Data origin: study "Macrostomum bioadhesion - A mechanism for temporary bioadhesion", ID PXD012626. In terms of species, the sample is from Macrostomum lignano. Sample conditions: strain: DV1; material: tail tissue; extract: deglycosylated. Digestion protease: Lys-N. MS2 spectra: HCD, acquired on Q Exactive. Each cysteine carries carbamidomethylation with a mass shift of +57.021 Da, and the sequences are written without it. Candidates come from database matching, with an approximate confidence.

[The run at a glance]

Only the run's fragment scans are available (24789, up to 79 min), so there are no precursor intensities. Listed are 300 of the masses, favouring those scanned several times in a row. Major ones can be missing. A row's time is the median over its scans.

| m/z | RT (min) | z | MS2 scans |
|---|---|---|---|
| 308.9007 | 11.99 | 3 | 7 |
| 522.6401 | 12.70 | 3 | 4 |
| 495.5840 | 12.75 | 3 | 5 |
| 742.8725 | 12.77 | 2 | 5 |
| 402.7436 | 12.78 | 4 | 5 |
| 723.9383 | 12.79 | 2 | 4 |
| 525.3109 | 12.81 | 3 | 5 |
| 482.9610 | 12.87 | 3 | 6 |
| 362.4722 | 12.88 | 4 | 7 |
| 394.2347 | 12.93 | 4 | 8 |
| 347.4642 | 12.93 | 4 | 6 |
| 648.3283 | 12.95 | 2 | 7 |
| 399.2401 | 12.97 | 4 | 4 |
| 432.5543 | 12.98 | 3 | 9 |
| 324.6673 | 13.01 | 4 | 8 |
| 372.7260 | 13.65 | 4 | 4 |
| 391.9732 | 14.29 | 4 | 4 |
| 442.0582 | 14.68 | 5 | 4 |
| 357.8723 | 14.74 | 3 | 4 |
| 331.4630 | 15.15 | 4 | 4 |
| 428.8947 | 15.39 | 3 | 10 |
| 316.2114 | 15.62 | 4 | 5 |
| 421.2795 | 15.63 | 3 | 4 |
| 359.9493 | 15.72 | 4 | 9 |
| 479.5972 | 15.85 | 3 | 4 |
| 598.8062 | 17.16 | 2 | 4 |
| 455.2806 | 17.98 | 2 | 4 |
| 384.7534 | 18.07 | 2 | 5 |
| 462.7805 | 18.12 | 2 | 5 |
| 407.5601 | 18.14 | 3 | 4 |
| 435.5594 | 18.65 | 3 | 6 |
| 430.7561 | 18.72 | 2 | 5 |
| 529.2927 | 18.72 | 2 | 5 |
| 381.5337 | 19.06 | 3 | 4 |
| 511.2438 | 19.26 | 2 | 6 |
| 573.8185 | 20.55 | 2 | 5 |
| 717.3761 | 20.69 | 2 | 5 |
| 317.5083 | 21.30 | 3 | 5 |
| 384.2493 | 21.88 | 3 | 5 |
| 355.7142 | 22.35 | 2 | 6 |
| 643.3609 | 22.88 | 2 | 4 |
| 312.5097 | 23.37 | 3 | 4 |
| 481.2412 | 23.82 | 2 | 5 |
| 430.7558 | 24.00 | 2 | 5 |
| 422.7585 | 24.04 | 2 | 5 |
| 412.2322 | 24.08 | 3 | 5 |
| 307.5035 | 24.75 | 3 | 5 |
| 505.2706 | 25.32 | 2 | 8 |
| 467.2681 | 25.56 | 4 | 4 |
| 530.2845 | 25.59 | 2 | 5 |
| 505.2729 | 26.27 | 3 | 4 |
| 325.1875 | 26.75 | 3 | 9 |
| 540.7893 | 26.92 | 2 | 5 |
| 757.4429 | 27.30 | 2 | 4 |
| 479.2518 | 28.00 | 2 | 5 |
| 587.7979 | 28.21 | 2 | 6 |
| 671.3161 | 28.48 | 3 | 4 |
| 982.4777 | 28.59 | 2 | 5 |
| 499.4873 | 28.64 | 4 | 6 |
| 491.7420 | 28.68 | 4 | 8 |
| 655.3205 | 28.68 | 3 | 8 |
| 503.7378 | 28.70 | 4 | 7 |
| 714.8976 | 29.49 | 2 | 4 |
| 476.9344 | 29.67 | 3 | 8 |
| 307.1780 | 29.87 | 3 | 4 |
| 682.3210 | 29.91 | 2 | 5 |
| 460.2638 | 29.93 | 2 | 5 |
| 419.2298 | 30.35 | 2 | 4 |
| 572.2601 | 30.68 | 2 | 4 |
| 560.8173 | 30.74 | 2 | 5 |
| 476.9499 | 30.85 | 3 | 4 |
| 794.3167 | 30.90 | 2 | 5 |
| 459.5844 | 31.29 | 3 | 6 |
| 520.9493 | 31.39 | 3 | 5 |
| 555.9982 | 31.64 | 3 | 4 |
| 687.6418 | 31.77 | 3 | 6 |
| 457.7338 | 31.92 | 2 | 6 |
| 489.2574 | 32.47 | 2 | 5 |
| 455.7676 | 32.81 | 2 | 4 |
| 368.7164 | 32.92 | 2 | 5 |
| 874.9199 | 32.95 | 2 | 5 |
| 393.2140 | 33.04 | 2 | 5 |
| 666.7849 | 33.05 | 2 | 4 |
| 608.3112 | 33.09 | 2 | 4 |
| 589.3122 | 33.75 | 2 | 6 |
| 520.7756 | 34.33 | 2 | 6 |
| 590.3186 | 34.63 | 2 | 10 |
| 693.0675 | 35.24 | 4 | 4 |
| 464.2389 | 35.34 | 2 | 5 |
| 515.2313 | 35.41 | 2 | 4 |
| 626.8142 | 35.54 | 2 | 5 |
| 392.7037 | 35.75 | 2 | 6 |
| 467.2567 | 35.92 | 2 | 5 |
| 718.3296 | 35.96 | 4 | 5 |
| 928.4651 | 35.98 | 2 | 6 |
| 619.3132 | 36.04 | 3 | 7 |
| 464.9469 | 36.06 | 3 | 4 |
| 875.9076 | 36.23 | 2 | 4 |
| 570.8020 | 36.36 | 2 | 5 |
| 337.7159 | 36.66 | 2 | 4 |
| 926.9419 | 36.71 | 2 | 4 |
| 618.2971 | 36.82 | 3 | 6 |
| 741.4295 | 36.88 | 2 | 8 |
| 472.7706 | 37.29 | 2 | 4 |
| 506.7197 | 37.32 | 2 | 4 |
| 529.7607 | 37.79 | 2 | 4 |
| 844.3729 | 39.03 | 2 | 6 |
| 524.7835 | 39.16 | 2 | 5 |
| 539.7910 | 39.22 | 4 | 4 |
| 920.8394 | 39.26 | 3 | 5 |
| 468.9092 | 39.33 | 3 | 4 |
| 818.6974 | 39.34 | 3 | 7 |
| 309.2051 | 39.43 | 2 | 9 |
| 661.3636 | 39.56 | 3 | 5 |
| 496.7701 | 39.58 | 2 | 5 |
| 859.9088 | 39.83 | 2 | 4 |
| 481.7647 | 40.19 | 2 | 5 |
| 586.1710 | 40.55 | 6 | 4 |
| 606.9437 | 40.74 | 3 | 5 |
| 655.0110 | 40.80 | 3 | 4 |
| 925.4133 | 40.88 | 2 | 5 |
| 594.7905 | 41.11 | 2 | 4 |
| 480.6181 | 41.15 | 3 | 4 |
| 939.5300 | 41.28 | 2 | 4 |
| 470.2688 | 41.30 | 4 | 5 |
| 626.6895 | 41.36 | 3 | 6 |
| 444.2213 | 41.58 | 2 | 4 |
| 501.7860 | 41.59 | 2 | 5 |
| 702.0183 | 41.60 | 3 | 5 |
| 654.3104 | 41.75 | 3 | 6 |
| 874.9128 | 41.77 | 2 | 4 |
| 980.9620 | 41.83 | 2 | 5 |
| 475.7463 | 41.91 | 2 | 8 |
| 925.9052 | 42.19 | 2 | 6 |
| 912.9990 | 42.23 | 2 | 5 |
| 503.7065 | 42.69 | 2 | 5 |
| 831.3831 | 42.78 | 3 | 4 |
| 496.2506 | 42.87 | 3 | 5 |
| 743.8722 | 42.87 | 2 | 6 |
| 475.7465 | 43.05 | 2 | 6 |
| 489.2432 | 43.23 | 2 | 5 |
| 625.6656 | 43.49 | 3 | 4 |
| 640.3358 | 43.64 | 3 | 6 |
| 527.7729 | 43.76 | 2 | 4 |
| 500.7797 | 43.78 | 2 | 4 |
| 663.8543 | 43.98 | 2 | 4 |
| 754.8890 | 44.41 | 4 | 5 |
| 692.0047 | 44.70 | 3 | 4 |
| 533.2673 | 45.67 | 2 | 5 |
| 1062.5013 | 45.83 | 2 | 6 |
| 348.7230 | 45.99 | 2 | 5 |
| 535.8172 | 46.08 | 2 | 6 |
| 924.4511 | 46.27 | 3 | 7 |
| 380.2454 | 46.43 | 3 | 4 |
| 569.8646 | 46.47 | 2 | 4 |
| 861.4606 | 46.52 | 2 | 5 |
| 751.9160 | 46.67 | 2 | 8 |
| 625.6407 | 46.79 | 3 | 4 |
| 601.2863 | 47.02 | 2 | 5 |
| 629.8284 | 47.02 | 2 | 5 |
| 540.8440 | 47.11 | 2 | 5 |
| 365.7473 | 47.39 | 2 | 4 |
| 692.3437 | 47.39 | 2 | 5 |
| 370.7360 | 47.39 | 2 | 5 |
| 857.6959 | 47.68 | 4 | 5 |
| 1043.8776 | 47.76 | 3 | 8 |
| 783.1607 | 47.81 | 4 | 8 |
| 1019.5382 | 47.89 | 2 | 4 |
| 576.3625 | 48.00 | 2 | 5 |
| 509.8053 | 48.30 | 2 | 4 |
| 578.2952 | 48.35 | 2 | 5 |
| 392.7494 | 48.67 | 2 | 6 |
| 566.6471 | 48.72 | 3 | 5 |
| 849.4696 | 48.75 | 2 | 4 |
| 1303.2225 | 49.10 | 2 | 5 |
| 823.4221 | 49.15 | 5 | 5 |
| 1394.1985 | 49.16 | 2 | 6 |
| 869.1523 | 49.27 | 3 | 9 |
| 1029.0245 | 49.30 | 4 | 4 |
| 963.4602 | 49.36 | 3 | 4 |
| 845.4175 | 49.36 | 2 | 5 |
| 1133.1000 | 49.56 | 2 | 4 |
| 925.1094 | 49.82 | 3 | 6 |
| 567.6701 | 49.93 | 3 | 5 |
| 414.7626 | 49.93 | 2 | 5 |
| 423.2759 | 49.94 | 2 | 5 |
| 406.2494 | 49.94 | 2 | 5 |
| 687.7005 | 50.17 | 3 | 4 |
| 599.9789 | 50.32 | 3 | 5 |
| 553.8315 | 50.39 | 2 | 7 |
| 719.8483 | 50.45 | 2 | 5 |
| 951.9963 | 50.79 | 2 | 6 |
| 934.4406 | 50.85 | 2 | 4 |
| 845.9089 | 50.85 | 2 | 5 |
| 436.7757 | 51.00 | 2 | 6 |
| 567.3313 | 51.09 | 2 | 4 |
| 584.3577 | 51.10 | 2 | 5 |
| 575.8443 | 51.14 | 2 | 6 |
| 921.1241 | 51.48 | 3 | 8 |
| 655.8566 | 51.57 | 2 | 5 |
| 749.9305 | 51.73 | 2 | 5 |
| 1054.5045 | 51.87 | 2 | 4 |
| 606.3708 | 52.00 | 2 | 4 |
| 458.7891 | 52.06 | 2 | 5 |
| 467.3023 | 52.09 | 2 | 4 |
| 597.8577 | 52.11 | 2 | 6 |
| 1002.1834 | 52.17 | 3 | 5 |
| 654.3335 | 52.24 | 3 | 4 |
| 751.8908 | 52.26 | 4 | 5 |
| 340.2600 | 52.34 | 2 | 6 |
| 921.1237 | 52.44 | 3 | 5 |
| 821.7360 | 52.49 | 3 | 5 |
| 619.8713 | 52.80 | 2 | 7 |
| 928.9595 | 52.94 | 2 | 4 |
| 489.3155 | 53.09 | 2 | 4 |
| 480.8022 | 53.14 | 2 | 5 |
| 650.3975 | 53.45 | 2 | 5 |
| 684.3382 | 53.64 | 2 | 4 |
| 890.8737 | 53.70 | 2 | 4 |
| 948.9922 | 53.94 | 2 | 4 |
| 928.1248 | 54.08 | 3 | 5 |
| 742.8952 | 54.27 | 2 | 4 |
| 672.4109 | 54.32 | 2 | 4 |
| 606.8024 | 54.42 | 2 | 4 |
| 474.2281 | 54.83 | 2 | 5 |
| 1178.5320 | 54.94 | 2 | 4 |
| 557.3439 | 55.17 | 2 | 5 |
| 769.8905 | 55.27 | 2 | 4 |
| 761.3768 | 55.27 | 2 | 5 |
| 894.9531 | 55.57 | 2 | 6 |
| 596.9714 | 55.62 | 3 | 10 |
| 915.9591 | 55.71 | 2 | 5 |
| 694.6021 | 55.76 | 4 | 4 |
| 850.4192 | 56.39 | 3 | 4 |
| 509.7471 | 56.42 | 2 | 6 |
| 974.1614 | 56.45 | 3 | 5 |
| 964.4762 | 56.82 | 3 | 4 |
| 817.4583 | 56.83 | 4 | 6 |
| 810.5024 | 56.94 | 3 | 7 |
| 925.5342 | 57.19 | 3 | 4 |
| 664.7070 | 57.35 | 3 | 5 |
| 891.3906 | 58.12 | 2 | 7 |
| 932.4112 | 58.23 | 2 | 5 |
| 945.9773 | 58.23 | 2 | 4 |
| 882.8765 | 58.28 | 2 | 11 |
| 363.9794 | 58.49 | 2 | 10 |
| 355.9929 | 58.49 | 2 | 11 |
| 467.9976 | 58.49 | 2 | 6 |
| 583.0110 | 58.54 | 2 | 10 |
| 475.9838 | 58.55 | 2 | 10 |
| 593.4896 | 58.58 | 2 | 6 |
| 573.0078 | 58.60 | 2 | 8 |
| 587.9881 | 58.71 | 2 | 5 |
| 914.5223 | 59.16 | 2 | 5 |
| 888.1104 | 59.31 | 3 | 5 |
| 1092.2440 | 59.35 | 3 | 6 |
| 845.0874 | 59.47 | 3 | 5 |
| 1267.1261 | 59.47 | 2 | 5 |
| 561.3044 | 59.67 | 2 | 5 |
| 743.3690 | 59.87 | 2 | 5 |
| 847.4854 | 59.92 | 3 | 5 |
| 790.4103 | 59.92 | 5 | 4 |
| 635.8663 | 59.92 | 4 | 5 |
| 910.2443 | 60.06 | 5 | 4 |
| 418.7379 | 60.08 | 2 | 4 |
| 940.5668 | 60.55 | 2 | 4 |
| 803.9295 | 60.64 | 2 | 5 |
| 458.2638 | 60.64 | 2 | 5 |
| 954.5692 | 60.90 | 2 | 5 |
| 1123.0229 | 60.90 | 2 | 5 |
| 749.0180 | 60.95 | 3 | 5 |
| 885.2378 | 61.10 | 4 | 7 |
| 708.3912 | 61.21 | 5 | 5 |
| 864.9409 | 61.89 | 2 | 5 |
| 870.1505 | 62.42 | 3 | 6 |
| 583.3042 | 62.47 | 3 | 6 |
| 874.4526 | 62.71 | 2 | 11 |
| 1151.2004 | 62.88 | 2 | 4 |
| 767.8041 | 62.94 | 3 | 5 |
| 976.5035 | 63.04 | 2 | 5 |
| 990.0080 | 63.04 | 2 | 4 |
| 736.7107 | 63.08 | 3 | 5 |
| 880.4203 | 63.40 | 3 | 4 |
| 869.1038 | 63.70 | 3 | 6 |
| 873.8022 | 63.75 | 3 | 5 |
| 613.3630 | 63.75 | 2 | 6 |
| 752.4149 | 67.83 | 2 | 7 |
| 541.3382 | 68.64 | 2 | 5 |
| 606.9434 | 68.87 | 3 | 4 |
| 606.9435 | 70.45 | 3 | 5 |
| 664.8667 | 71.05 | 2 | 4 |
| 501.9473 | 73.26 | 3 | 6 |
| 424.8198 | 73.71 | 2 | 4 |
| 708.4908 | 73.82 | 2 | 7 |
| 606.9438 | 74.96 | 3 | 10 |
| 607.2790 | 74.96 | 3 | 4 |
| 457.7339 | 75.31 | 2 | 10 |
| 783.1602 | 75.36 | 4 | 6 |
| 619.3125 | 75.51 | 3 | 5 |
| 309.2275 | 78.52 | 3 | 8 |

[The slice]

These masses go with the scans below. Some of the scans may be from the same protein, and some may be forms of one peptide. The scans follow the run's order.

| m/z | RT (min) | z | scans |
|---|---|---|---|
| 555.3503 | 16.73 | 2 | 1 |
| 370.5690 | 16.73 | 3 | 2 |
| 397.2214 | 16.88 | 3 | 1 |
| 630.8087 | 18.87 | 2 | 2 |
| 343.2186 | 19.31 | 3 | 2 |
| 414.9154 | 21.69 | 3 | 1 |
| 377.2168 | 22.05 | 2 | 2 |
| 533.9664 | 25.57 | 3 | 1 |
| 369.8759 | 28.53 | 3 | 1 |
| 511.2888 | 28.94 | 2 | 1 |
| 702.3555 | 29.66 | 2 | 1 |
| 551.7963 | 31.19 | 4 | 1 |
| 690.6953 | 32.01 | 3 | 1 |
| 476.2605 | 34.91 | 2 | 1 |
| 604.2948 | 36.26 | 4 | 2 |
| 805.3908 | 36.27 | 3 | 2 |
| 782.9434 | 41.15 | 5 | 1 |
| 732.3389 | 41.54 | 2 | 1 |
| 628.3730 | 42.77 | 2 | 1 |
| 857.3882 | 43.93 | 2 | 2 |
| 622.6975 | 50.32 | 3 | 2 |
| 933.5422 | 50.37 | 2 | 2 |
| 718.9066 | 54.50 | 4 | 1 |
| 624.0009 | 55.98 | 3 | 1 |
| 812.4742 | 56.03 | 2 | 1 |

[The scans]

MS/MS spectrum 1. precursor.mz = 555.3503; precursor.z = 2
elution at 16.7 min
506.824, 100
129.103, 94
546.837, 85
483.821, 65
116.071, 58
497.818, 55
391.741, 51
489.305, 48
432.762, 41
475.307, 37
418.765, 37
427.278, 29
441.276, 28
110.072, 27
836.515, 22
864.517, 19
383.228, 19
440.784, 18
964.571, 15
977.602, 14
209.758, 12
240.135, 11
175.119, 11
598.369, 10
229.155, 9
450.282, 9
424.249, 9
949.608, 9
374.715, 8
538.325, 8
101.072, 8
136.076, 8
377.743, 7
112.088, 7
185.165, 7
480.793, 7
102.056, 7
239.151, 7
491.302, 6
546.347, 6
Ion assignments:
mz,ion
101.07,immonium Q
112.09,immonium R-17
116.07,y(1)
229.16,y(2)
239.15,b(2)-18
240.14,b(2)-17
377.74,y(6)^2
383.23,b(6)-17^2
391.74,b(6)^2
427.28,y(7)^2
432.76,b(7)-17^2
441.28,b(7)^2
489.31,b(8)-17^2
491.30,y(8)^2
497.82,b(8)^2
546.35,parent-18^2
546.84,parent-17^2
598.37,y(5)
836.52,y(7)-17
864.52,b(7)-17
964.57,y(8)-17
977.60,b(8)-17
First choice: KQVRNRVIP
P(correct): 0.99
Alternatives: -
Source protein: Uncharacterized protein (BOX15_Mlig003755g6, A0A267GBK5)

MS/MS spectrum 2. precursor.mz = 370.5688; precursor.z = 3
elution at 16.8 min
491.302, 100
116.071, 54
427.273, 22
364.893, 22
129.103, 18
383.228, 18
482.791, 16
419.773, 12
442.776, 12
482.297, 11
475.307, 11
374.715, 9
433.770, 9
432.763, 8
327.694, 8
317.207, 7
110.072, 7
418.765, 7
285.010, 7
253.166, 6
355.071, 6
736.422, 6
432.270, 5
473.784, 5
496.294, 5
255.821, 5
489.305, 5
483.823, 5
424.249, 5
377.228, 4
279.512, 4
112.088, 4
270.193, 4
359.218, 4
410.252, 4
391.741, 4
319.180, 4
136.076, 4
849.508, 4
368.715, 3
Same neutral mass as scan 1, in a different charge state and at about the same time. Recurring here: scan 1's b(6)^2, y(1), y(7)^2 and y(8)^2.
Ion assignments:
mz,ion
112.09,immonium R-17
116.07,y(1)
364.89,parent-17^3
383.23,b(6)-17^2
391.74,b(6)^2
418.77,y(7)-17^2
427.27,y(7)^2
432.27,b(7)-18^2
432.76,b(7)-17^2
482.79,y(8)-17^2
489.31,b(8)-17^2
491.30,y(8)^2
First choice: KQVRNRVIP
P(correct): 0.98
Alternatives: -
Source protein: Uncharacterized protein (BOX15_Mlig003755g6, A0A267GBK5)

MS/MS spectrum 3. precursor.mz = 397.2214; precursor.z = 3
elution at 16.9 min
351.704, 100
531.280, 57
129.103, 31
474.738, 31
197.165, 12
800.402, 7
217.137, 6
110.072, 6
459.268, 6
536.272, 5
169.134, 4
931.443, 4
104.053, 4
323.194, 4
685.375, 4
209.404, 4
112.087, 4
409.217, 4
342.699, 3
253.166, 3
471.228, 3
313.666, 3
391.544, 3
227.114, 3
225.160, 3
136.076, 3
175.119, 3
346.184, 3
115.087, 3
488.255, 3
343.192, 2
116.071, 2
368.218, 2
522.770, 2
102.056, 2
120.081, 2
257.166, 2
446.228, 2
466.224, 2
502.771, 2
Ion assignments:
mz,ion
104.05,immonium M
112.09,immonium R-17
225.16,b(2)-17
342.70,y(6)-18^2
343.19,y(6)-17^2
346.18,y(3)
351.70,y(6)^2
391.54,parent-17^3
409.22,y(7)^2
459.27,y(4)
466.22,y(8)-17^2
471.23,b(4)-17
474.74,y(8)^2
488.26,b(4)
522.77,y(9)-17^2
531.28,y(9)^2
685.38,y(6)-17
800.40,y(7)-17
931.44,y(8)-17
First choice: KIMDSRIRNG
P(correct): 0.99
Alternatives: -
Source protein: Chromo domain-containing protein (BOX15_Mlig008021g2, A0A267GPB3)

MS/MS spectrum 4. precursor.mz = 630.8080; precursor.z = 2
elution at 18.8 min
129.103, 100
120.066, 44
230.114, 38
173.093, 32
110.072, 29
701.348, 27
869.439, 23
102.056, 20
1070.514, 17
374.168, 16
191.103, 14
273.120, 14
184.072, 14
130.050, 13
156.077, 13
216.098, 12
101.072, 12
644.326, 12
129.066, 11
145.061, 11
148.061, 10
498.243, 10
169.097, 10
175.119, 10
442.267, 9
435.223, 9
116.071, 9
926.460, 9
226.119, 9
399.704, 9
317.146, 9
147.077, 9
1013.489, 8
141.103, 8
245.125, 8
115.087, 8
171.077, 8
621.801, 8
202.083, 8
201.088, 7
Ion assignments:
mz,ion
101.07,internal AG-28
102.06,y(1)-18
120.07,y(1)
129.07,internal AG
141.10,internal PA-28
145.06,internal GS
169.10,internal PA
173.09,y(2)-18
184.07,internal GSG-18
191.10,y(2)
201.09,internal AE
202.08,internal GSG
216.10,internal AGS
226.12,internal GPA
230.11,y(3)-18
273.12,internal AGSG
317.15,y(4)-18
374.17,y(5)-18
399.70,b(8)^2
435.22,b(9)^2
442.27,b(4)
498.24,b(11)-18^2
621.80,parent-18^2
644.33,b(6)
701.35,b(7)
869.44,b(9)
926.46,b(10)
1013.49,b(11)
1070.51,b(12)
First choice: KLAESDGPAGSGAT
P(correct): 0.99
Alternatives: -
Source protein: Chromo domain-containing protein (BOX15_Mlig008021g2, A0A267GPB3)

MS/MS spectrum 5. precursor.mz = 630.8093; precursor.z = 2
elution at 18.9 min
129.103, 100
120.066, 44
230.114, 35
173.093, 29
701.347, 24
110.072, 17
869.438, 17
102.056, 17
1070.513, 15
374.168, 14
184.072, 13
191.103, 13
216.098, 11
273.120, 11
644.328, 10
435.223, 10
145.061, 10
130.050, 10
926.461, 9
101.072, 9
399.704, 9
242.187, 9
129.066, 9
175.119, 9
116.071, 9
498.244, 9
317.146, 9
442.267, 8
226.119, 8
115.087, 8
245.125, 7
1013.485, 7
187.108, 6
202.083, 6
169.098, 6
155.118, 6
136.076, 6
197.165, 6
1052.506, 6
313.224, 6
The same precursor as scan 4 and at about the same time. Shared peaks include scan 4's b(8)^2, b(9), b(9)^2, b(10), b(11), b(12), y(1) and y(2).
Ion assignments:
mz,ion
101.07,internal AG-28
102.06,y(1)-18
120.07,y(1)
129.07,internal AG
145.06,internal GS
169.10,internal PA
173.09,y(2)-18
184.07,internal GSG-18
191.10,y(2)
202.08,internal GSG
216.10,internal AGS
226.12,internal GPA
230.11,y(3)-18
242.19,b(2)
273.12,internal AGSG
313.22,b(3)
317.15,y(4)-18
374.17,y(5)-18
399.70,b(8)^2
435.22,b(9)^2
442.27,b(4)
498.24,b(11)-18^2
644.33,b(6)
701.35,b(7)
869.44,b(9)
926.46,b(10)
1013.49,b(11)
1052.51,b(12)-18
1070.51,b(12)
First choice: KLAESDGPAGSGAT
P(correct): 0.99
Alternatives: -
Source protein: Chromo domain-containing protein (BOX15_Mlig008021g2, A0A267GPB3)

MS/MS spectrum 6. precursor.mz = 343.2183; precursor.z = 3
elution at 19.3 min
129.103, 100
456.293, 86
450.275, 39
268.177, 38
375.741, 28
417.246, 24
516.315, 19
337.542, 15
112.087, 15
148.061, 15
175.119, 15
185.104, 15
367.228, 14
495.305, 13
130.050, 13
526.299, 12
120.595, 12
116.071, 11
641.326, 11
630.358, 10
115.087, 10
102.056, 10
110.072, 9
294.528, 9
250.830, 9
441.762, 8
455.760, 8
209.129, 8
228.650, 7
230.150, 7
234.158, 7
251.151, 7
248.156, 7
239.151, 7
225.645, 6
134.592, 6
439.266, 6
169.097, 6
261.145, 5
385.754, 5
Ion assignments:
mz,ion
102.06,immonium E
112.09,immonium R-17
130.05,y(1)-18
134.59,b(2)-17^2
148.06,y(1)
209.13,y(3)^2
248.16,b(4)-17^2
261.15,y(2)
268.18,b(2)-17
337.54,parent-17^3
375.74,b(6)-17^2
417.25,y(3)
441.76,y(7)-17^2
450.28,y(7)^2
495.31,b(4)-17
516.32,y(4)
630.36,y(5)
First choice: KRINVRIE
P(correct): 0.99
Alternatives: -
Source protein: Uncharacterized protein (BOX15_Mlig003755g6, A0A267GBK5)

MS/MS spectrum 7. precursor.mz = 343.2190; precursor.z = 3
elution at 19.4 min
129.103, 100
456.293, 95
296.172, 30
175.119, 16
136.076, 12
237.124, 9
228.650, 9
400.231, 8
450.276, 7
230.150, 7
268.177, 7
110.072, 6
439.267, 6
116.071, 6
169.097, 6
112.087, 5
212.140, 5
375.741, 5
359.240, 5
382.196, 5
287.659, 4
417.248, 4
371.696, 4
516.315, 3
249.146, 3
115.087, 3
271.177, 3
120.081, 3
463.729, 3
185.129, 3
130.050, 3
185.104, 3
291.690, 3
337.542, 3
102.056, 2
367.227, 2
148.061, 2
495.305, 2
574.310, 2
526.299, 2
Same precursor as scan 6 and at about the same time. Shared peaks include that scan's y(1), y(3), y(4) and y(7)^2.
Ion assignments:
mz,ion
102.06,immonium E
112.09,immonium R-17
130.05,y(1)-18
148.06,y(1)
268.18,b(2)-17
337.54,parent-17^3
375.74,b(6)-17^2
417.25,y(3)
450.28,y(7)^2
495.31,b(4)-17
516.32,y(4)
First choice: KRINVRIE
P(correct): 0.90
Alternatives: -
Source protein: Uncharacterized protein (BOX15_Mlig003755g6, A0A267GBK5)

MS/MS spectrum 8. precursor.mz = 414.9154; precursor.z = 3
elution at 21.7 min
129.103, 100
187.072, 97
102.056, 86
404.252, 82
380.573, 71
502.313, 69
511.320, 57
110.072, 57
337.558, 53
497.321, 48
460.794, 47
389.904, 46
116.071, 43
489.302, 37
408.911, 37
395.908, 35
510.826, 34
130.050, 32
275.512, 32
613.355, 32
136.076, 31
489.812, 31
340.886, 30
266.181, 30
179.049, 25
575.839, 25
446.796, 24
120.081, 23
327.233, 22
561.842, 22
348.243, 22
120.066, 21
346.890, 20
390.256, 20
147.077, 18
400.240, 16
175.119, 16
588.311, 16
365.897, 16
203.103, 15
Ion assignments:
mz,ion
102.06,immonium E
187.07,y(2)-18
348.24,b(5)^2
404.25,b(6)-17^2
408.91,parent-18^3
460.79,b(7)-17^2
510.83,b(8)-18^2
511.32,b(8)-17^2
575.84,b(9)-17^2
First choice: IRRLRELTEG
P(correct): 0.40
Alternatives: other (0.60)
Source protein: Ribosomal protein L37a (BOX15_Mlig029688g2, A0A267F9T5), if the peptide is right

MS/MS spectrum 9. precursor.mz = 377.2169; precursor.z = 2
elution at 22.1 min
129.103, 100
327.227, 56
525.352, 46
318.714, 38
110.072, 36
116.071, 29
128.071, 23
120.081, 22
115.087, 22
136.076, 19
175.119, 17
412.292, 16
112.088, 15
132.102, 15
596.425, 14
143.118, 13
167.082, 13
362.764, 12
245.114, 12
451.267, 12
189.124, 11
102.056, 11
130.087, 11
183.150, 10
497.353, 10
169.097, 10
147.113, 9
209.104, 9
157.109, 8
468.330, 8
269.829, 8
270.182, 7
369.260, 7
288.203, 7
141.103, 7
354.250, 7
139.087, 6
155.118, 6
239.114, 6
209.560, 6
Ion assignments: no assignments
First choice: unassigned

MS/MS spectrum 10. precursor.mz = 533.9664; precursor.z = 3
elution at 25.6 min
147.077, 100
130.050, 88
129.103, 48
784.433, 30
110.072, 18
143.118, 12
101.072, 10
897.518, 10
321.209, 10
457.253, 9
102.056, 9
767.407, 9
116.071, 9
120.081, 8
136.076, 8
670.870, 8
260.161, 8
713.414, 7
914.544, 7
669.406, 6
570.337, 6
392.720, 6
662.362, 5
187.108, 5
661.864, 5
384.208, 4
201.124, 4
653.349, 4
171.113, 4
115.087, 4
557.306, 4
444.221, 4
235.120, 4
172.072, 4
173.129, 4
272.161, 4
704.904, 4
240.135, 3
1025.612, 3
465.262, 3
Ion assignments:
mz,ion
101.07,immonium Q
130.05,y(1)-17
147.08,y(1)
172.07,internal GN
173.13,internal SI-28
201.12,internal SI
260.16,y(2)
384.21,b(7)-17^2
392.72,b(7)^2
457.25,b(4)
570.34,b(5)
661.86,b(13)-18^2
662.36,b(13)-17^2
669.41,b(6)
670.87,b(13)^2
767.41,b(7)-17
784.43,b(7)
897.52,b(8)
1025.61,b(9)
First choice: KRGDIVDIKGNGSIQ
P(correct): 0.99
Alternatives: -
Source protein: Uncharacterized protein (BOX15_Mlig003755g6, A0A267GBK5)

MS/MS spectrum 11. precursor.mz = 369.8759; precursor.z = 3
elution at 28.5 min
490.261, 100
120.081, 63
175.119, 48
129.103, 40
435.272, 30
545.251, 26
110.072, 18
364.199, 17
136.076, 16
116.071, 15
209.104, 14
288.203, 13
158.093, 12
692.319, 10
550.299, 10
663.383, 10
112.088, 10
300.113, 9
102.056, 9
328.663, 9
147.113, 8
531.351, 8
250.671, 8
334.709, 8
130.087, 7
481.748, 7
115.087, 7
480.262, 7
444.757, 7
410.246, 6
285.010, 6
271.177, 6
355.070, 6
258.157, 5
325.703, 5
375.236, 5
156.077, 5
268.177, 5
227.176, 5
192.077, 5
Ion assignments:
mz,ion
112.09,immonium R-17
120.08,immonium F
158.09,y(1)-17
175.12,y(1)
271.18,y(2)-17
288.20,y(2)
328.66,b(5)-17^2
364.20,parent-17^3
410.25,y(6)^2
435.27,y(3)
481.75,y(7)-17^2
490.26,y(7)^2
545.25,internal CRLD
550.30,y(4)
663.38,y(5)
First choice: KCRLDFLR
P(correct): 0.99
Alternatives: -
Source protein: Uncharacterized protein (BOX15_Mlig003755g6, A0A267GBK5)

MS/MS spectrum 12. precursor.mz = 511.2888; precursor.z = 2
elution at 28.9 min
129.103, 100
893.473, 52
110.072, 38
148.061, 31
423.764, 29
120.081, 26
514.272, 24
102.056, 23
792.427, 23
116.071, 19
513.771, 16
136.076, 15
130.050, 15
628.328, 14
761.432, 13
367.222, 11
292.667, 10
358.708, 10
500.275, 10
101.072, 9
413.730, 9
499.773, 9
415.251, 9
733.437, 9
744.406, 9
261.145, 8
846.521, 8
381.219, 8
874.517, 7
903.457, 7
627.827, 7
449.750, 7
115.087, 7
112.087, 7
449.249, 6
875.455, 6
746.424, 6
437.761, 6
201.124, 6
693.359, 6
Ion assignments:
mz,ion
102.06,immonium E
112.09,immonium R-17
120.08,immonium F
130.05,y(1)-18
148.06,y(1)
261.15,y(2)
381.22,b(6)^2
437.76,b(7)^2
693.36,y(5)
733.44,a(6)
744.41,b(6)-17
761.43,b(6)
792.43,y(6)
846.52,a(7)
874.52,b(7)
875.46,y(7)-18
893.47,y(7)
First choice: KTVREFLE
P(correct): 0.99
Alternatives: -
Source protein: Proteasome subunit alpha type (BOX15_Mlig009629g1, A0A267H5G8)

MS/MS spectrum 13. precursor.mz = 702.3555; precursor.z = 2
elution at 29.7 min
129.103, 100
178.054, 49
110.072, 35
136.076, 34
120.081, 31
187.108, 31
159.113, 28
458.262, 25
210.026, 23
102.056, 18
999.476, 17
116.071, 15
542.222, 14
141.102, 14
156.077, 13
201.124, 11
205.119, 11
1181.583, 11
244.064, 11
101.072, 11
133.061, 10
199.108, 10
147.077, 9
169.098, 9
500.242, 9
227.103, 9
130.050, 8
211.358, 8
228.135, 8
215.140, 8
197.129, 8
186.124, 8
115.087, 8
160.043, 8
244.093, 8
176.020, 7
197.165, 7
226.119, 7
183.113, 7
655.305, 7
Ion assignments:
mz,ion
102.06,immonium E
187.11,y(2)-18
199.11,b(2)-17
205.12,y(2)
458.26,b(4)
500.24,b(9)^2
999.48,b(9)
1181.58,b(11)-18
First choice: KSELPSNNEISVS
P(correct): 0.90
Alternatives: -
Source protein: WSC domain-containing protein (BOX15_Mlig031420g1, A0A267GZV0)

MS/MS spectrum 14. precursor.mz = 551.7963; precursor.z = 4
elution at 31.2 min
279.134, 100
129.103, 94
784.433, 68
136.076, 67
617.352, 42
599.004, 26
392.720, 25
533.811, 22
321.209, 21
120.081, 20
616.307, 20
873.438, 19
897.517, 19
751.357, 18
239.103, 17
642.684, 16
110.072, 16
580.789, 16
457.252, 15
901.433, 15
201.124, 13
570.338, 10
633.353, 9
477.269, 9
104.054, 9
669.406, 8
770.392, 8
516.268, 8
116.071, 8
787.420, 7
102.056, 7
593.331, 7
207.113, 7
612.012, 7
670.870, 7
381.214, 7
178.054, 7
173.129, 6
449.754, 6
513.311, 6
Relative to scan 10, the neutral mass is about 604.28 Da heavier. Recurring here: that scan's b(4), b(5), b(6), b(7), b(7)^2, b(8) and b(13)^2. Moved by the same mass: that scan's y(1) to 751.36 (y(6) here).
Ion assignments:
mz,ion
104.05,immonium M
136.08,immonium Y
173.13,internal SI-28
201.12,internal SI
279.13,y(2)
392.72,b(7)^2
457.25,b(4)
513.31,b(9)^2
570.34,b(5)
599.00,b(17)^3
642.68,b(18)^3
669.41,b(6)
670.87,b(13)^2
751.36,y(6)
784.43,b(7)
897.52,b(8)
First choice: KRGDIVDIKGNGSIQRGMPY
P(correct): 0.99
Alternatives: -
Source protein: Uncharacterized protein (BOX15_Mlig003755g6, A0A267GBK5)

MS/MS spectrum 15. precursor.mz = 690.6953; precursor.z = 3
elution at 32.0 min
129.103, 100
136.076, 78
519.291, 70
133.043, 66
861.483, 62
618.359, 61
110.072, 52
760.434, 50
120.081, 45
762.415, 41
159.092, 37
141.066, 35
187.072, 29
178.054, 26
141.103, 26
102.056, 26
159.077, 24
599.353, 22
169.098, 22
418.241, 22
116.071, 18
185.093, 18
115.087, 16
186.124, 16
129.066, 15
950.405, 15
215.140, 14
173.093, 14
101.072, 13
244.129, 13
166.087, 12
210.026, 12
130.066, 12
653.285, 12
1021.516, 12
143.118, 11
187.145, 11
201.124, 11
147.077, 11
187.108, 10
Ion assignments:
mz,ion
133.04,immonium C(cam)
136.08,immonium Y
244.13,internal TAA
418.24,y(4)
519.29,y(5)
599.35,b(7)
618.36,y(6)
760.43,y(8)
762.42,b(8)
861.48,b(9)
1021.52,b(10)
First choice: KTLAGGAYVCSTTAAVTTRAA
P(correct): 0.90
Alternatives: -
Source protein: Ribosomal protein L37a (BOX15_Mlig029688g2, A0A267F9T5)

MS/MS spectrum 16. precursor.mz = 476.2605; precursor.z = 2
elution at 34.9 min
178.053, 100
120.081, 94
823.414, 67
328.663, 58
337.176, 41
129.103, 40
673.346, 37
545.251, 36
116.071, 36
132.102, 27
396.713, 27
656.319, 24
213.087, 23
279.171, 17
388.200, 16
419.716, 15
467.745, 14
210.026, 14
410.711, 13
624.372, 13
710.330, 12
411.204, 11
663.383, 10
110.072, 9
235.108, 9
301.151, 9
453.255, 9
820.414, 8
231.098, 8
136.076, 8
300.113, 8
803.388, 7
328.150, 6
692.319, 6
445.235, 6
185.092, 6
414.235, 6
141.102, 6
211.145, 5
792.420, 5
Ion assignments:
mz,ion
120.08,immonium F
132.10,y(1)
279.17,y(2)
328.66,b(5)-17^2
337.18,b(5)^2
410.71,b(6)^2
445.24,b(3)
467.75,parent-17^2
545.25,internal CRLD
656.32,b(5)-17
663.38,y(5)
673.35,b(5)
792.42,a(6)
803.39,b(6)-17
820.41,b(6)
823.41,y(6)
First choice: KCRLDFL
P(correct): 0.99
Alternatives: -
Source protein: Uncharacterized protein (BOX15_Mlig003755g6, A0A267GBK5)

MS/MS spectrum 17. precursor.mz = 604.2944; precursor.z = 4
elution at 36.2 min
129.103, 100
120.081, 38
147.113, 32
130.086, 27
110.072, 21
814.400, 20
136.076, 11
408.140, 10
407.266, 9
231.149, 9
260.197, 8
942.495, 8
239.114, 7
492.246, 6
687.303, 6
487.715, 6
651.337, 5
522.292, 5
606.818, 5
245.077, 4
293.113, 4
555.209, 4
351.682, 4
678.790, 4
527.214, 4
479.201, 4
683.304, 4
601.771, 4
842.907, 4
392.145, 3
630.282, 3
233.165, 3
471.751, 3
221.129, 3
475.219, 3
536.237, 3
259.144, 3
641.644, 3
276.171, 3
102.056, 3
Ion assignments:
mz,ion
102.06,immonium E
110.07,immonium H
120.08,immonium F
129.10,y(1)-18
130.09,y(1)-17
136.08,immonium Y
147.11,y(1)
239.11,internal TH
245.08,internal ED
259.14,b(2)-17
260.20,y(2)
276.17,b(2)
293.11,internal YE
392.15,internal EDF
407.27,y(3)
408.14,internal YED
471.75,y(7)^2
475.22,b(4)-17
479.20,b(8)-17^2
487.72,b(8)^2
492.25,b(4)
522.29,y(4)
536.24,internal KYED
555.21,internal YEDF
601.77,b(10)^2
606.82,y(10)^2
630.28,b(11)^2
641.64,y(16)^3
651.34,y(5)
678.79,b(12)-17^2
687.30,b(12)^2
814.40,y(6)
842.91,y(14)^2
942.50,y(7)
First choice: KFTDTHEDLDGNVKYEDFIK
P(correct): 0.99
Alternatives: -
Source protein: EF-hand domain-containing protein (BOX15_Mlig029894g3, A0A267GMP6)

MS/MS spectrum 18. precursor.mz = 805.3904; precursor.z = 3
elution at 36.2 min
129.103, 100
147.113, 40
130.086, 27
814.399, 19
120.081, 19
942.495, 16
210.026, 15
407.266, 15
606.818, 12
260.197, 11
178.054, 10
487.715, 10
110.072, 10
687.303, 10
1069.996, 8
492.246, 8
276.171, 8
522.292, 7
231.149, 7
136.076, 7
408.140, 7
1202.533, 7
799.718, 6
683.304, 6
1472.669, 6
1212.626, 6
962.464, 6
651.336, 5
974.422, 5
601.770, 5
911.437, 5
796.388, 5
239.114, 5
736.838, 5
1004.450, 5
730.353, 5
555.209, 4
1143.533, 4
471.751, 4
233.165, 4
The same neutral mass as scan 17, in a different charge state and at about the same time. Recurring here: scan 17's y(2), y(3), y(4), y(5), y(6), y(7), y(7)^2 and y(10)^2.
Ion assignments:
mz,ion
110.07,immonium H
120.08,immonium F
129.10,y(1)-18
130.09,y(1)-17
136.08,immonium Y
147.11,y(1)
239.11,internal TH
260.20,y(2)
276.17,b(2)
407.27,y(3)
408.14,internal YED
471.75,y(7)^2
487.72,b(8)^2
492.25,b(4)
522.29,y(4)
555.21,internal YEDF
601.77,b(10)^2
606.82,y(10)^2
651.34,y(5)
687.30,b(12)^2
730.35,b(6)
736.84,b(13)^2
796.39,y(6)-18
799.72,parent-17^3
814.40,y(6)
911.44,y(15)^2
942.50,y(7)
974.42,b(8)
1004.45,b(17)^2
1070.00,y(18)^2
1143.53,y(19)^2
1202.53,b(10)
1212.63,y(10)
1472.67,b(13)
First choice: KFTDTHEDLDGNVKYEDFIK
P(correct): 0.99
Alternatives: -
Source protein: EF-hand domain-containing protein (BOX15_Mlig029894g3, A0A267GMP6)

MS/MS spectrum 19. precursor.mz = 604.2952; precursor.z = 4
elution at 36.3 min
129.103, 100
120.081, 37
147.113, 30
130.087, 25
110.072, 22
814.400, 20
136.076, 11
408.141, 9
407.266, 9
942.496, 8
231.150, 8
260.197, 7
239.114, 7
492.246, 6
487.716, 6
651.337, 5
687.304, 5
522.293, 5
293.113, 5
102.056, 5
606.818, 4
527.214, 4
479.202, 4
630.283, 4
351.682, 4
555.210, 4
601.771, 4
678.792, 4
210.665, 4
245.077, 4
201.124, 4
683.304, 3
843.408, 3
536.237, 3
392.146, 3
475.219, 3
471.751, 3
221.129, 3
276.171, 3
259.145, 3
The same neutral mass as scan 18, at another charge and at about the same time. Shared peaks include scan 18's y(2), y(3), y(4), y(5), y(6), y(7), y(7)^2 and y(10)^2.
Ion assignments:
mz,ion
102.06,immonium E
110.07,immonium H
120.08,immonium F
129.10,y(1)-18
130.09,y(1)-17
136.08,immonium Y
147.11,y(1)
239.11,internal TH
245.08,internal ED
259.15,b(2)-17
260.20,y(2)
276.17,b(2)
293.11,internal YE
392.15,internal EDF
407.27,y(3)
408.14,internal YED
471.75,y(7)^2
475.22,b(4)-17
479.20,b(8)-17^2
487.72,b(8)^2
492.25,b(4)
522.29,y(4)
536.24,internal KYED
555.21,internal YEDF
601.77,b(10)^2
606.82,y(10)^2
630.28,b(11)^2
651.34,y(5)
678.79,b(12)-17^2
687.30,b(12)^2
814.40,y(6)
942.50,y(7)
First choice: KFTDTHEDLDGNVKYEDFIK
P(correct): 0.99
Alternatives: -
Source protein: EF-hand domain-containing protein (BOX15_Mlig029894g3, A0A267GMP6)

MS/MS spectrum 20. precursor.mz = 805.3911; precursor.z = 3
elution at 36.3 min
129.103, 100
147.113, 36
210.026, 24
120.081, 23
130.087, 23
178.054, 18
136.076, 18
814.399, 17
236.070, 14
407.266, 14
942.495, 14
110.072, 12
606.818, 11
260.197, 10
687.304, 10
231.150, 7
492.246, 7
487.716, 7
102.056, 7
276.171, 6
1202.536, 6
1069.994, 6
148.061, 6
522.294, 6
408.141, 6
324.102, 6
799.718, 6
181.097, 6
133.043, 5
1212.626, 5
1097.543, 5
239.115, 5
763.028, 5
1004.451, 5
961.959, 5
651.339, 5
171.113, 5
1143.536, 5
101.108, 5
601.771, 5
The same neutral mass as scan 19, at another charge and at about the same time. The peaks in common include that scan's y(1), y(2), y(3), y(4), y(5), y(6), y(7) and y(10)^2.
Ion assignments:
mz,ion
101.11,a(1)
102.06,immonium E
110.07,immonium H
120.08,immonium F
129.10,y(1)-18
130.09,y(1)-17
136.08,immonium Y
147.11,y(1)
239.12,internal TH
260.20,y(2)
276.17,b(2)
407.27,y(3)
408.14,internal YED
487.72,b(8)^2
492.25,b(4)
522.29,y(4)
601.77,b(10)^2
606.82,y(10)^2
651.34,y(5)
687.30,b(12)^2
799.72,parent-17^3
814.40,y(6)
942.50,y(7)
961.96,y(16)^2
1004.45,b(17)^2
1069.99,y(18)^2
1143.54,y(19)^2
1202.54,b(10)
1212.63,y(10)
First choice: KFTDTHEDLDGNVKYEDFIK
P(correct): 0.99
Alternatives: -
Source protein: EF-hand domain-containing protein (BOX15_Mlig029894g3, A0A267GMP6)

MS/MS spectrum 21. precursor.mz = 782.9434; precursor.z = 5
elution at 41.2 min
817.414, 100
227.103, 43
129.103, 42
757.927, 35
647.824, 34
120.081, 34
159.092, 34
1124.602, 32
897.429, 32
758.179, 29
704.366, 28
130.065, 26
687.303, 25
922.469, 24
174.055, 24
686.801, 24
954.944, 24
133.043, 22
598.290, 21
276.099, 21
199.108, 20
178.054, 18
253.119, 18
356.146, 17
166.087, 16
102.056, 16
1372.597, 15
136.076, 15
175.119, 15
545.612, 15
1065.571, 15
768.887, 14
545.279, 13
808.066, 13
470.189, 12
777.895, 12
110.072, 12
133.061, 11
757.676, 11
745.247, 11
Ion assignments:
mz,ion
102.06,immonium E
110.07,immonium H
120.08,immonium F
133.04,immonium C(cam)
136.08,immonium Y
159.09,immonium W
175.12,y(1)
199.11,internal EP-28
227.10,internal EP
356.15,internal EPE
470.19,internal PEEN
545.28,y(14)^3
545.61,y(14)^3+i
598.29,y(10)^2
647.82,y(11)^2
686.80,b(11)^2
687.30,b(11)^2+i
704.37,y(12)^2
745.25,internal PEENCD
768.89,y(13)^2
817.41,y(14)^2
897.43,y(15)^2
954.94,y(16)^2
1372.60,b(11)
First choice: KNYPHSDNTWEPEENCDCPEIVAEFESTRAER selected as M+1
P(correct): 0.90
Alternatives: -
Source protein: Chromo domain-containing protein (BOX15_Mlig008021g2, A0A267GPB3)

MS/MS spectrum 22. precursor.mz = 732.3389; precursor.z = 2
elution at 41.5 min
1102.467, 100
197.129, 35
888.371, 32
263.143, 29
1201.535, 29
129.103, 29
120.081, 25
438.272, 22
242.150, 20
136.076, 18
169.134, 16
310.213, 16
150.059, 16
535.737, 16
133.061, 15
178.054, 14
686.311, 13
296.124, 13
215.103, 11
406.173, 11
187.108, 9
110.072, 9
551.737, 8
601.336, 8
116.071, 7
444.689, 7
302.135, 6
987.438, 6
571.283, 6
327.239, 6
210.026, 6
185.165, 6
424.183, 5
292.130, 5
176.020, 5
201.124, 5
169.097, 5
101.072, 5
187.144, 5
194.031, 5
Ion assignments:
mz,ion
150.06,y(1)
187.11,internal DV-28
215.10,internal DV
263.14,y(2)
302.14,internal SDV
444.69,b(8)^2
551.74,b(10)^2
571.28,b(5)
686.31,b(6)
888.37,b(8)
987.44,b(9)
1102.47,b(10)
1201.54,b(11)
First choice: GERLDDSDVDVIM
P(correct): 0.99
Alternatives: -
Source protein: EF-hand domain-containing protein (BOX15_Mlig029894g3, A0A267GMP6)

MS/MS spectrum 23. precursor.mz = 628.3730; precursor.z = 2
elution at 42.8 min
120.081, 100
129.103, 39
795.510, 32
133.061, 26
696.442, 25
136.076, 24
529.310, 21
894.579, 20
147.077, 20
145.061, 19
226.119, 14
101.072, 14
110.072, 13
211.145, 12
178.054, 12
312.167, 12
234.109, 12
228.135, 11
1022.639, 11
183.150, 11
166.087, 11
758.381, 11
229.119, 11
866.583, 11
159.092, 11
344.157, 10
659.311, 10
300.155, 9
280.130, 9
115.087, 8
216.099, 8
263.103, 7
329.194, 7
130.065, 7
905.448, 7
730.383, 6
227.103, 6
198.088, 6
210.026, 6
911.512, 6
Ion assignments:
mz,ion
101.07,immonium Q
147.08,y(2)
216.10,y(3)-18
234.11,y(3)
344.16,y(4)-18
696.44,b(6)
795.51,b(7)
866.58,a(8)
894.58,b(8)
1022.64,b(9)
First choice: LRAILEVVQSGA
P(correct): 0.90
Alternatives: -
Source protein: Proteasome subunit alpha type (BOX15_Mlig009629g1, A0A267H5G8)

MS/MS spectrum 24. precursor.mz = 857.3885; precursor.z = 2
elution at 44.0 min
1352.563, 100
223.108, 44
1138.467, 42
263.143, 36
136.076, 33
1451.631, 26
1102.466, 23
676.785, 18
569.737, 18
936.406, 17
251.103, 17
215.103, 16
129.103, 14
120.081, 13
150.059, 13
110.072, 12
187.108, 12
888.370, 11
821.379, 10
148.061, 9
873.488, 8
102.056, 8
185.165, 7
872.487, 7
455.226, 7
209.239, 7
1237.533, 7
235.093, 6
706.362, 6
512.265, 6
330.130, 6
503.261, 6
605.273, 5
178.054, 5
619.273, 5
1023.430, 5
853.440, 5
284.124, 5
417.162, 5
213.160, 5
Compared with scan 22, this peptide measures about 250.10 Da heavier. Recurring here: that scan's y(1) and y(2). Shifted by that mass, divided by the ion's charge: scan 22's b(5) to 821.38 (b(7) here), b(6) to 936.41 (b(8) here), b(8) to 1138.47 (b(10) here), b(8)^2 to 569.74 (b(10)^2 here), b(9) to 1237.53 (b(11) here).
Ion assignments:
mz,ion
102.06,immonium E
136.08,immonium Y
150.06,y(1)
185.17,internal VI-28
187.11,internal DV-28
213.16,internal VI
215.10,internal DV
223.11,a(2)
251.10,b(2)
263.14,y(2)
330.13,internal DVD
417.16,internal DSDV
569.74,b(10)^2
619.27,b(11)^2
676.79,b(12)^2
821.38,b(7)
936.41,b(8)
1023.43,b(9)
1138.47,b(10)
1237.53,b(11)
1352.56,b(12)
1451.63,b(13)
First choice: SYGERLDDSDVDVIM
P(correct): 0.99
Alternatives: -
Source protein: EF-hand domain-containing protein (BOX15_Mlig029894g3, A0A267GMP6)

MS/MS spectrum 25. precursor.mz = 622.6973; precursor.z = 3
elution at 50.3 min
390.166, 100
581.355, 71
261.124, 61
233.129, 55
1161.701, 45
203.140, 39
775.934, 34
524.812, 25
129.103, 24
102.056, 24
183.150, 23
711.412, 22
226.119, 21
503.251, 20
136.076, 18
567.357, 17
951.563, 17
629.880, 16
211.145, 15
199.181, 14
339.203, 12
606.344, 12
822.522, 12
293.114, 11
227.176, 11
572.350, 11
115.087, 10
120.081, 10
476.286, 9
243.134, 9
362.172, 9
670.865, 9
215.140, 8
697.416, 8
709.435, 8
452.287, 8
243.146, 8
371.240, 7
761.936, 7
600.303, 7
Ion assignments:
mz,ion
102.06,immonium E
136.08,immonium Y
183.15,internal PL-28
199.18,internal LL-28
203.14,y(2)
211.15,internal PL
215.14,internal LE-28
226.12,b(2)-17
227.18,internal LL
233.13,internal PY-28
243.13,internal LE
243.15,b(2)
261.12,internal PY
293.11,internal YE
339.20,internal PQL
371.24,b(3)
390.17,internal PYE
452.29,internal PQLL
476.29,b(8)^2
503.25,internal LPYE
524.81,b(9)^2
572.35,b(10)-18^2
581.36,b(10)^2
600.30,internal PLPYE
629.88,b(11)^2
709.44,b(6)
711.41,b(12)^2
775.93,b(13)^2
822.52,b(7)
951.56,b(8)
1161.70,b(10)
First choice: KNKPQLLEPLPYELIA
P(correct): 0.99
Alternatives: -
Source protein: Uncharacterized protein (BOX15_Mlig003755g6, A0A267GBK5)

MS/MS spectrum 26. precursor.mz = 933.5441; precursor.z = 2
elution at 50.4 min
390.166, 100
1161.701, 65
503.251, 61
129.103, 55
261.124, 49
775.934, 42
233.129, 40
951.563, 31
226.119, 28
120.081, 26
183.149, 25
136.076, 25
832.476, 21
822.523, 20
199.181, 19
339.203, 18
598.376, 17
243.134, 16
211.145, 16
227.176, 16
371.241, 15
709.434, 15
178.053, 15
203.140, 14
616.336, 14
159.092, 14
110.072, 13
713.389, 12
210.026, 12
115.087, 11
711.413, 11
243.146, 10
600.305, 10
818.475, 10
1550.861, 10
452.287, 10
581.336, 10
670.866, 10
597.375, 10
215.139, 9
The same neutral mass as scan 25, in a different charge state and at about the same time. Shared peaks include scan 25's b(3), b(6), b(7), b(8), b(10), b(12)^2, b(13)^2 and y(2).
Ion assignments:
mz,ion
136.08,immonium Y
203.14,y(2)
226.12,b(2)-17
243.15,b(2)
339.20,internal PQL
371.24,b(3)
390.17,internal PYE
452.29,internal PQLL
503.25,internal LPYE
600.31,internal PLPYE
616.34,internal PYELI
709.43,b(6)
711.41,b(12)^2
713.39,internal PLPYEL
775.93,b(13)^2
818.48,y(7)
822.52,b(7)
832.48,b(14)^2
951.56,b(8)
1161.70,b(10)
1550.86,b(13)
First choice: KNKPQLLEPLPYELIA
P(correct): 0.99
Alternatives: -
Source protein: Uncharacterized protein (BOX15_Mlig003755g6, A0A267GBK5)

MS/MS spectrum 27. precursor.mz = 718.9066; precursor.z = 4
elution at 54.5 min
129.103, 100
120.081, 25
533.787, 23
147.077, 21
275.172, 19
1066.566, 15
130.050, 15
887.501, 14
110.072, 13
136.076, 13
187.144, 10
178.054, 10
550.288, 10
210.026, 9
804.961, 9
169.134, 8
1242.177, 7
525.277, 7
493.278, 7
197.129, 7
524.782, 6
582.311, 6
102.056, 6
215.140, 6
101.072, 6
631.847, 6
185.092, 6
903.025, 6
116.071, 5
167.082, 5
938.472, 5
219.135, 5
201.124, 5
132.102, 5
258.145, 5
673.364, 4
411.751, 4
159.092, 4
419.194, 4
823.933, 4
Ion assignments:
mz,ion
101.07,immonium Q
102.06,immonium E
110.07,immonium H
120.08,immonium F
130.05,y(1)-17
136.08,immonium Y
147.08,y(1)
169.13,internal PV-28
187.14,internal LT-28
197.13,internal PV
201.12,internal TV
215.14,internal LT
258.15,y(2)-17
275.17,y(2)
411.75,b(7)^2
524.78,b(9)-18^2
525.28,b(9)-17^2
533.79,b(9)^2
582.31,b(10)^2
631.85,b(11)^2
673.36,b(12)-18^2
804.96,y(14)^2
903.03,y(16)^2
1066.57,b(9)
1242.18,b(22)^2
First choice: KSHRLTVEDPVTLEYIARFVAGIKQ selected as M+2
P(correct): 0.90
Alternatives: -
Source protein: Proteasome subunit alpha type (BOX15_Mlig009629g1, A0A267H5G8)

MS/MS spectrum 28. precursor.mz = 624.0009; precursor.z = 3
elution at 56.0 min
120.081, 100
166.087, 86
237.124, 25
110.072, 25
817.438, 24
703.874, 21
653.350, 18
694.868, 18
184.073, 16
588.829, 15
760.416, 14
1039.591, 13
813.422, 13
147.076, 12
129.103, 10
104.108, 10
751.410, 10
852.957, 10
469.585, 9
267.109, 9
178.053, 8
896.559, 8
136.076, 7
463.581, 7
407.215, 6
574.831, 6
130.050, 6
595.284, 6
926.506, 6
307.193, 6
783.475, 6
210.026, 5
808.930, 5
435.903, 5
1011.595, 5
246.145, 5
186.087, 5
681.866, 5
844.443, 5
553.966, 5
Ion assignments:
mz,ion
110.07,immonium H
120.08,immonium F
166.09,y(1)
186.09,internal NA
237.12,y(2)
267.11,internal HE
407.22,b(7)^2
588.83,b(10)^2
653.35,b(11)^2
694.87,b(12)-18^2
703.87,b(12)^2
751.41,b(13)-18^2
760.42,b(13)^2
808.93,b(14)-17^2
813.42,b(7)
817.44,b(14)^2
844.44,b(15)-17^2
852.96,b(15)^2
926.51,b(8)
1011.60,a(9)
1039.59,b(9)
First choice: KRENLGDLIHETLNAF
P(correct): 0.99
Alternatives: -
Source protein: Parkin coregulated gene protein (A0A1I8HRC5)

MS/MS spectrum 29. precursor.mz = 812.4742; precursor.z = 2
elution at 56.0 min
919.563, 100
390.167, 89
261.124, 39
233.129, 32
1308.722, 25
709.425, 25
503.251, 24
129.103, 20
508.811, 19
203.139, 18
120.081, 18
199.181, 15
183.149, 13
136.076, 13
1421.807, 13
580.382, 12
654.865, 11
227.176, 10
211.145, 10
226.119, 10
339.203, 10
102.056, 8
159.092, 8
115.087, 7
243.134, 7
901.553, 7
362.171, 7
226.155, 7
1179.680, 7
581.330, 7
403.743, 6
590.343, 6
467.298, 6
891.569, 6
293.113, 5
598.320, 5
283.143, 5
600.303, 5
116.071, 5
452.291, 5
Against scan 25, the neutral mass is about 242.14 Da lighter. Recurring here: that scan's y(2). Shifted by that mass, divided by the ion's charge: scan 25's b(6) to 467.30 (b(4) here), b(7) to 580.38 (b(5) here), b(8) to 709.43 (b(6) here), b(9)^2 to 403.74 (b(7)^2 here), b(10) to 919.56 (b(8) here).
Ion assignments:
mz,ion
102.06,immonium E
136.08,immonium Y
183.15,internal PL-28
199.18,internal LL-28
203.14,y(2)
211.15,internal PL
226.12,internal PQ
226.16,b(2)
227.18,internal LL
233.13,internal PY-28
243.13,internal LE
261.12,internal PY
293.11,internal YE
339.20,internal PQL
390.17,internal PYE
403.74,b(7)^2
452.29,internal PQLL
467.30,b(4)
503.25,internal LPYE
508.81,b(9)^2
580.38,b(5)
581.33,internal PQLLE
590.34,b(10)^2
600.30,internal PLPYE
654.87,b(11)^2
709.43,b(6)
891.57,a(8)
901.55,b(8)-18
919.56,b(8)
1179.68,b(10)
1308.72,b(11)
1421.81,b(12)
First choice: KPQLLEPLPYELIA
P(correct): 0.99
Alternatives: -
Source protein: Uncharacterized protein (BOX15_Mlig003755g6, A0A267GBK5)

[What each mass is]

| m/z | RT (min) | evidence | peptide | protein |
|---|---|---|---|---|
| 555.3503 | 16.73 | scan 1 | KQVRNRVIP | Uncharacterized protein (A0A267GBK5) |
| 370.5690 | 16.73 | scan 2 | KQVRNRVIP | Uncharacterized protein (A0A267GBK5) |
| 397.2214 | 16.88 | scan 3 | KIMDSRIRNG | Chromo domain-containing protein (A0A267GPB3) |
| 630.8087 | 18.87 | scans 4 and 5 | KLAESDGPAGSGAT | Chromo domain-containing protein (A0A267GPB3) |
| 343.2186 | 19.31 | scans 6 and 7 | KRINVRIE | Uncharacterized protein (A0A267GBK5) |
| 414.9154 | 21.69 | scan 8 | IRRLRELTEG (only a guess) | Ribosomal protein L37a (A0A267F9T5), if the peptide is right |
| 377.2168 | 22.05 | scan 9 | unassigned | - |
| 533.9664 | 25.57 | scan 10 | KRGDIVDIKGNGSIQ | Uncharacterized protein (A0A267GBK5) |
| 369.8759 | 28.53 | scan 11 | KCRLDFLR | Uncharacterized protein (A0A267GBK5) |
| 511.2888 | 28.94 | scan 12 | KTVREFLE | Proteasome subunit alpha type (A0A267H5G8) |
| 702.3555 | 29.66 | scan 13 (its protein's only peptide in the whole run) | KSELPSNNEISVS | WSC domain-containing protein (A0A267GZV0) (rests on one peptide) |
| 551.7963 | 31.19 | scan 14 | KRGDIVDIKGNGSIQRGMPY | Uncharacterized protein (A0A267GBK5) |
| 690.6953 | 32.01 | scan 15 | KTLAGGAYVCSTTAAVTTRAA | Ribosomal protein L37a (A0A267F9T5) |
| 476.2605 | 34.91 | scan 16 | KCRLDFL | Uncharacterized protein (A0A267GBK5) |
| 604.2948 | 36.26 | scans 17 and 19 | KFTDTHEDLDGNVKYEDFIK | EF-hand domain-containing protein (A0A267GMP6) |
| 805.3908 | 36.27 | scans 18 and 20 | KFTDTHEDLDGNVKYEDFIK | EF-hand domain-containing protein (A0A267GMP6) |
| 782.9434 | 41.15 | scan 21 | KNYPHSDNTWEPEENCDCPEIVAEFESTRAER selected as M+1 | Chromo domain-containing protein (A0A267GPB3) |
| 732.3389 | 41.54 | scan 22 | GERLDDSDVDVIM | EF-hand domain-containing protein (A0A267GMP6) |
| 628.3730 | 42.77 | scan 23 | LRAILEVVQSGA | Proteasome subunit alpha type (A0A267H5G8) |
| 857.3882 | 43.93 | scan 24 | SYGERLDDSDVDVIM | EF-hand domain-containing protein (A0A267GMP6) |
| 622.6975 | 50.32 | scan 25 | KNKPQLLEPLPYELIA | Uncharacterized protein (A0A267GBK5) |
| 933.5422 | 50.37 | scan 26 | KNKPQLLEPLPYELIA | Uncharacterized protein (A0A267GBK5) |
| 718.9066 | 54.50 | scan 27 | KSHRLTVEDPVTLEYIARFVAGIKQ selected as M+2 | Proteasome subunit alpha type (A0A267H5G8) |
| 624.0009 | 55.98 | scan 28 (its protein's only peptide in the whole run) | KRENLGDLIHETLNAF | Parkin coregulated gene protein (A0A1I8HRC5) (rests on one peptide) |
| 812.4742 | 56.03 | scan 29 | KPQLLEPLPYELIA | Uncharacterized protein (A0A267GBK5) |

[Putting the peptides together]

- Scans 1, 2, 6, 7, 10, 11, 14, 16, 25, 26 and 29: 8 peptides of Uncharacterized protein (BOX15_Mlig003755g6, A0A267GBK5). These scans cover residues 35-54, 78-94, 100-107 and 145-160 of its 160 residues.
- Scans 3, 4, 5 and 21: 3 peptides of Chromo domain-containing protein (BOX15_Mlig008021g2, A0A267GPB3). These scans cover residues 47-56, 65-96 and 140-153 of its 224 residues.
- Scans 12, 23 and 27: 3 peptides of Proteasome subunit alpha type (BOX15_Mlig009629g1, A0A267H5G8). These scans cover residues 99-123, 173-180 and 199-210 of its 258 residues.
- Scans 17, 18, 19, 20, 22 and 24: 3 peptides of EF-hand domain-containing protein (BOX15_Mlig029894g3, A0A267GMP6). These scans cover residues 162-196 of its 204 residues.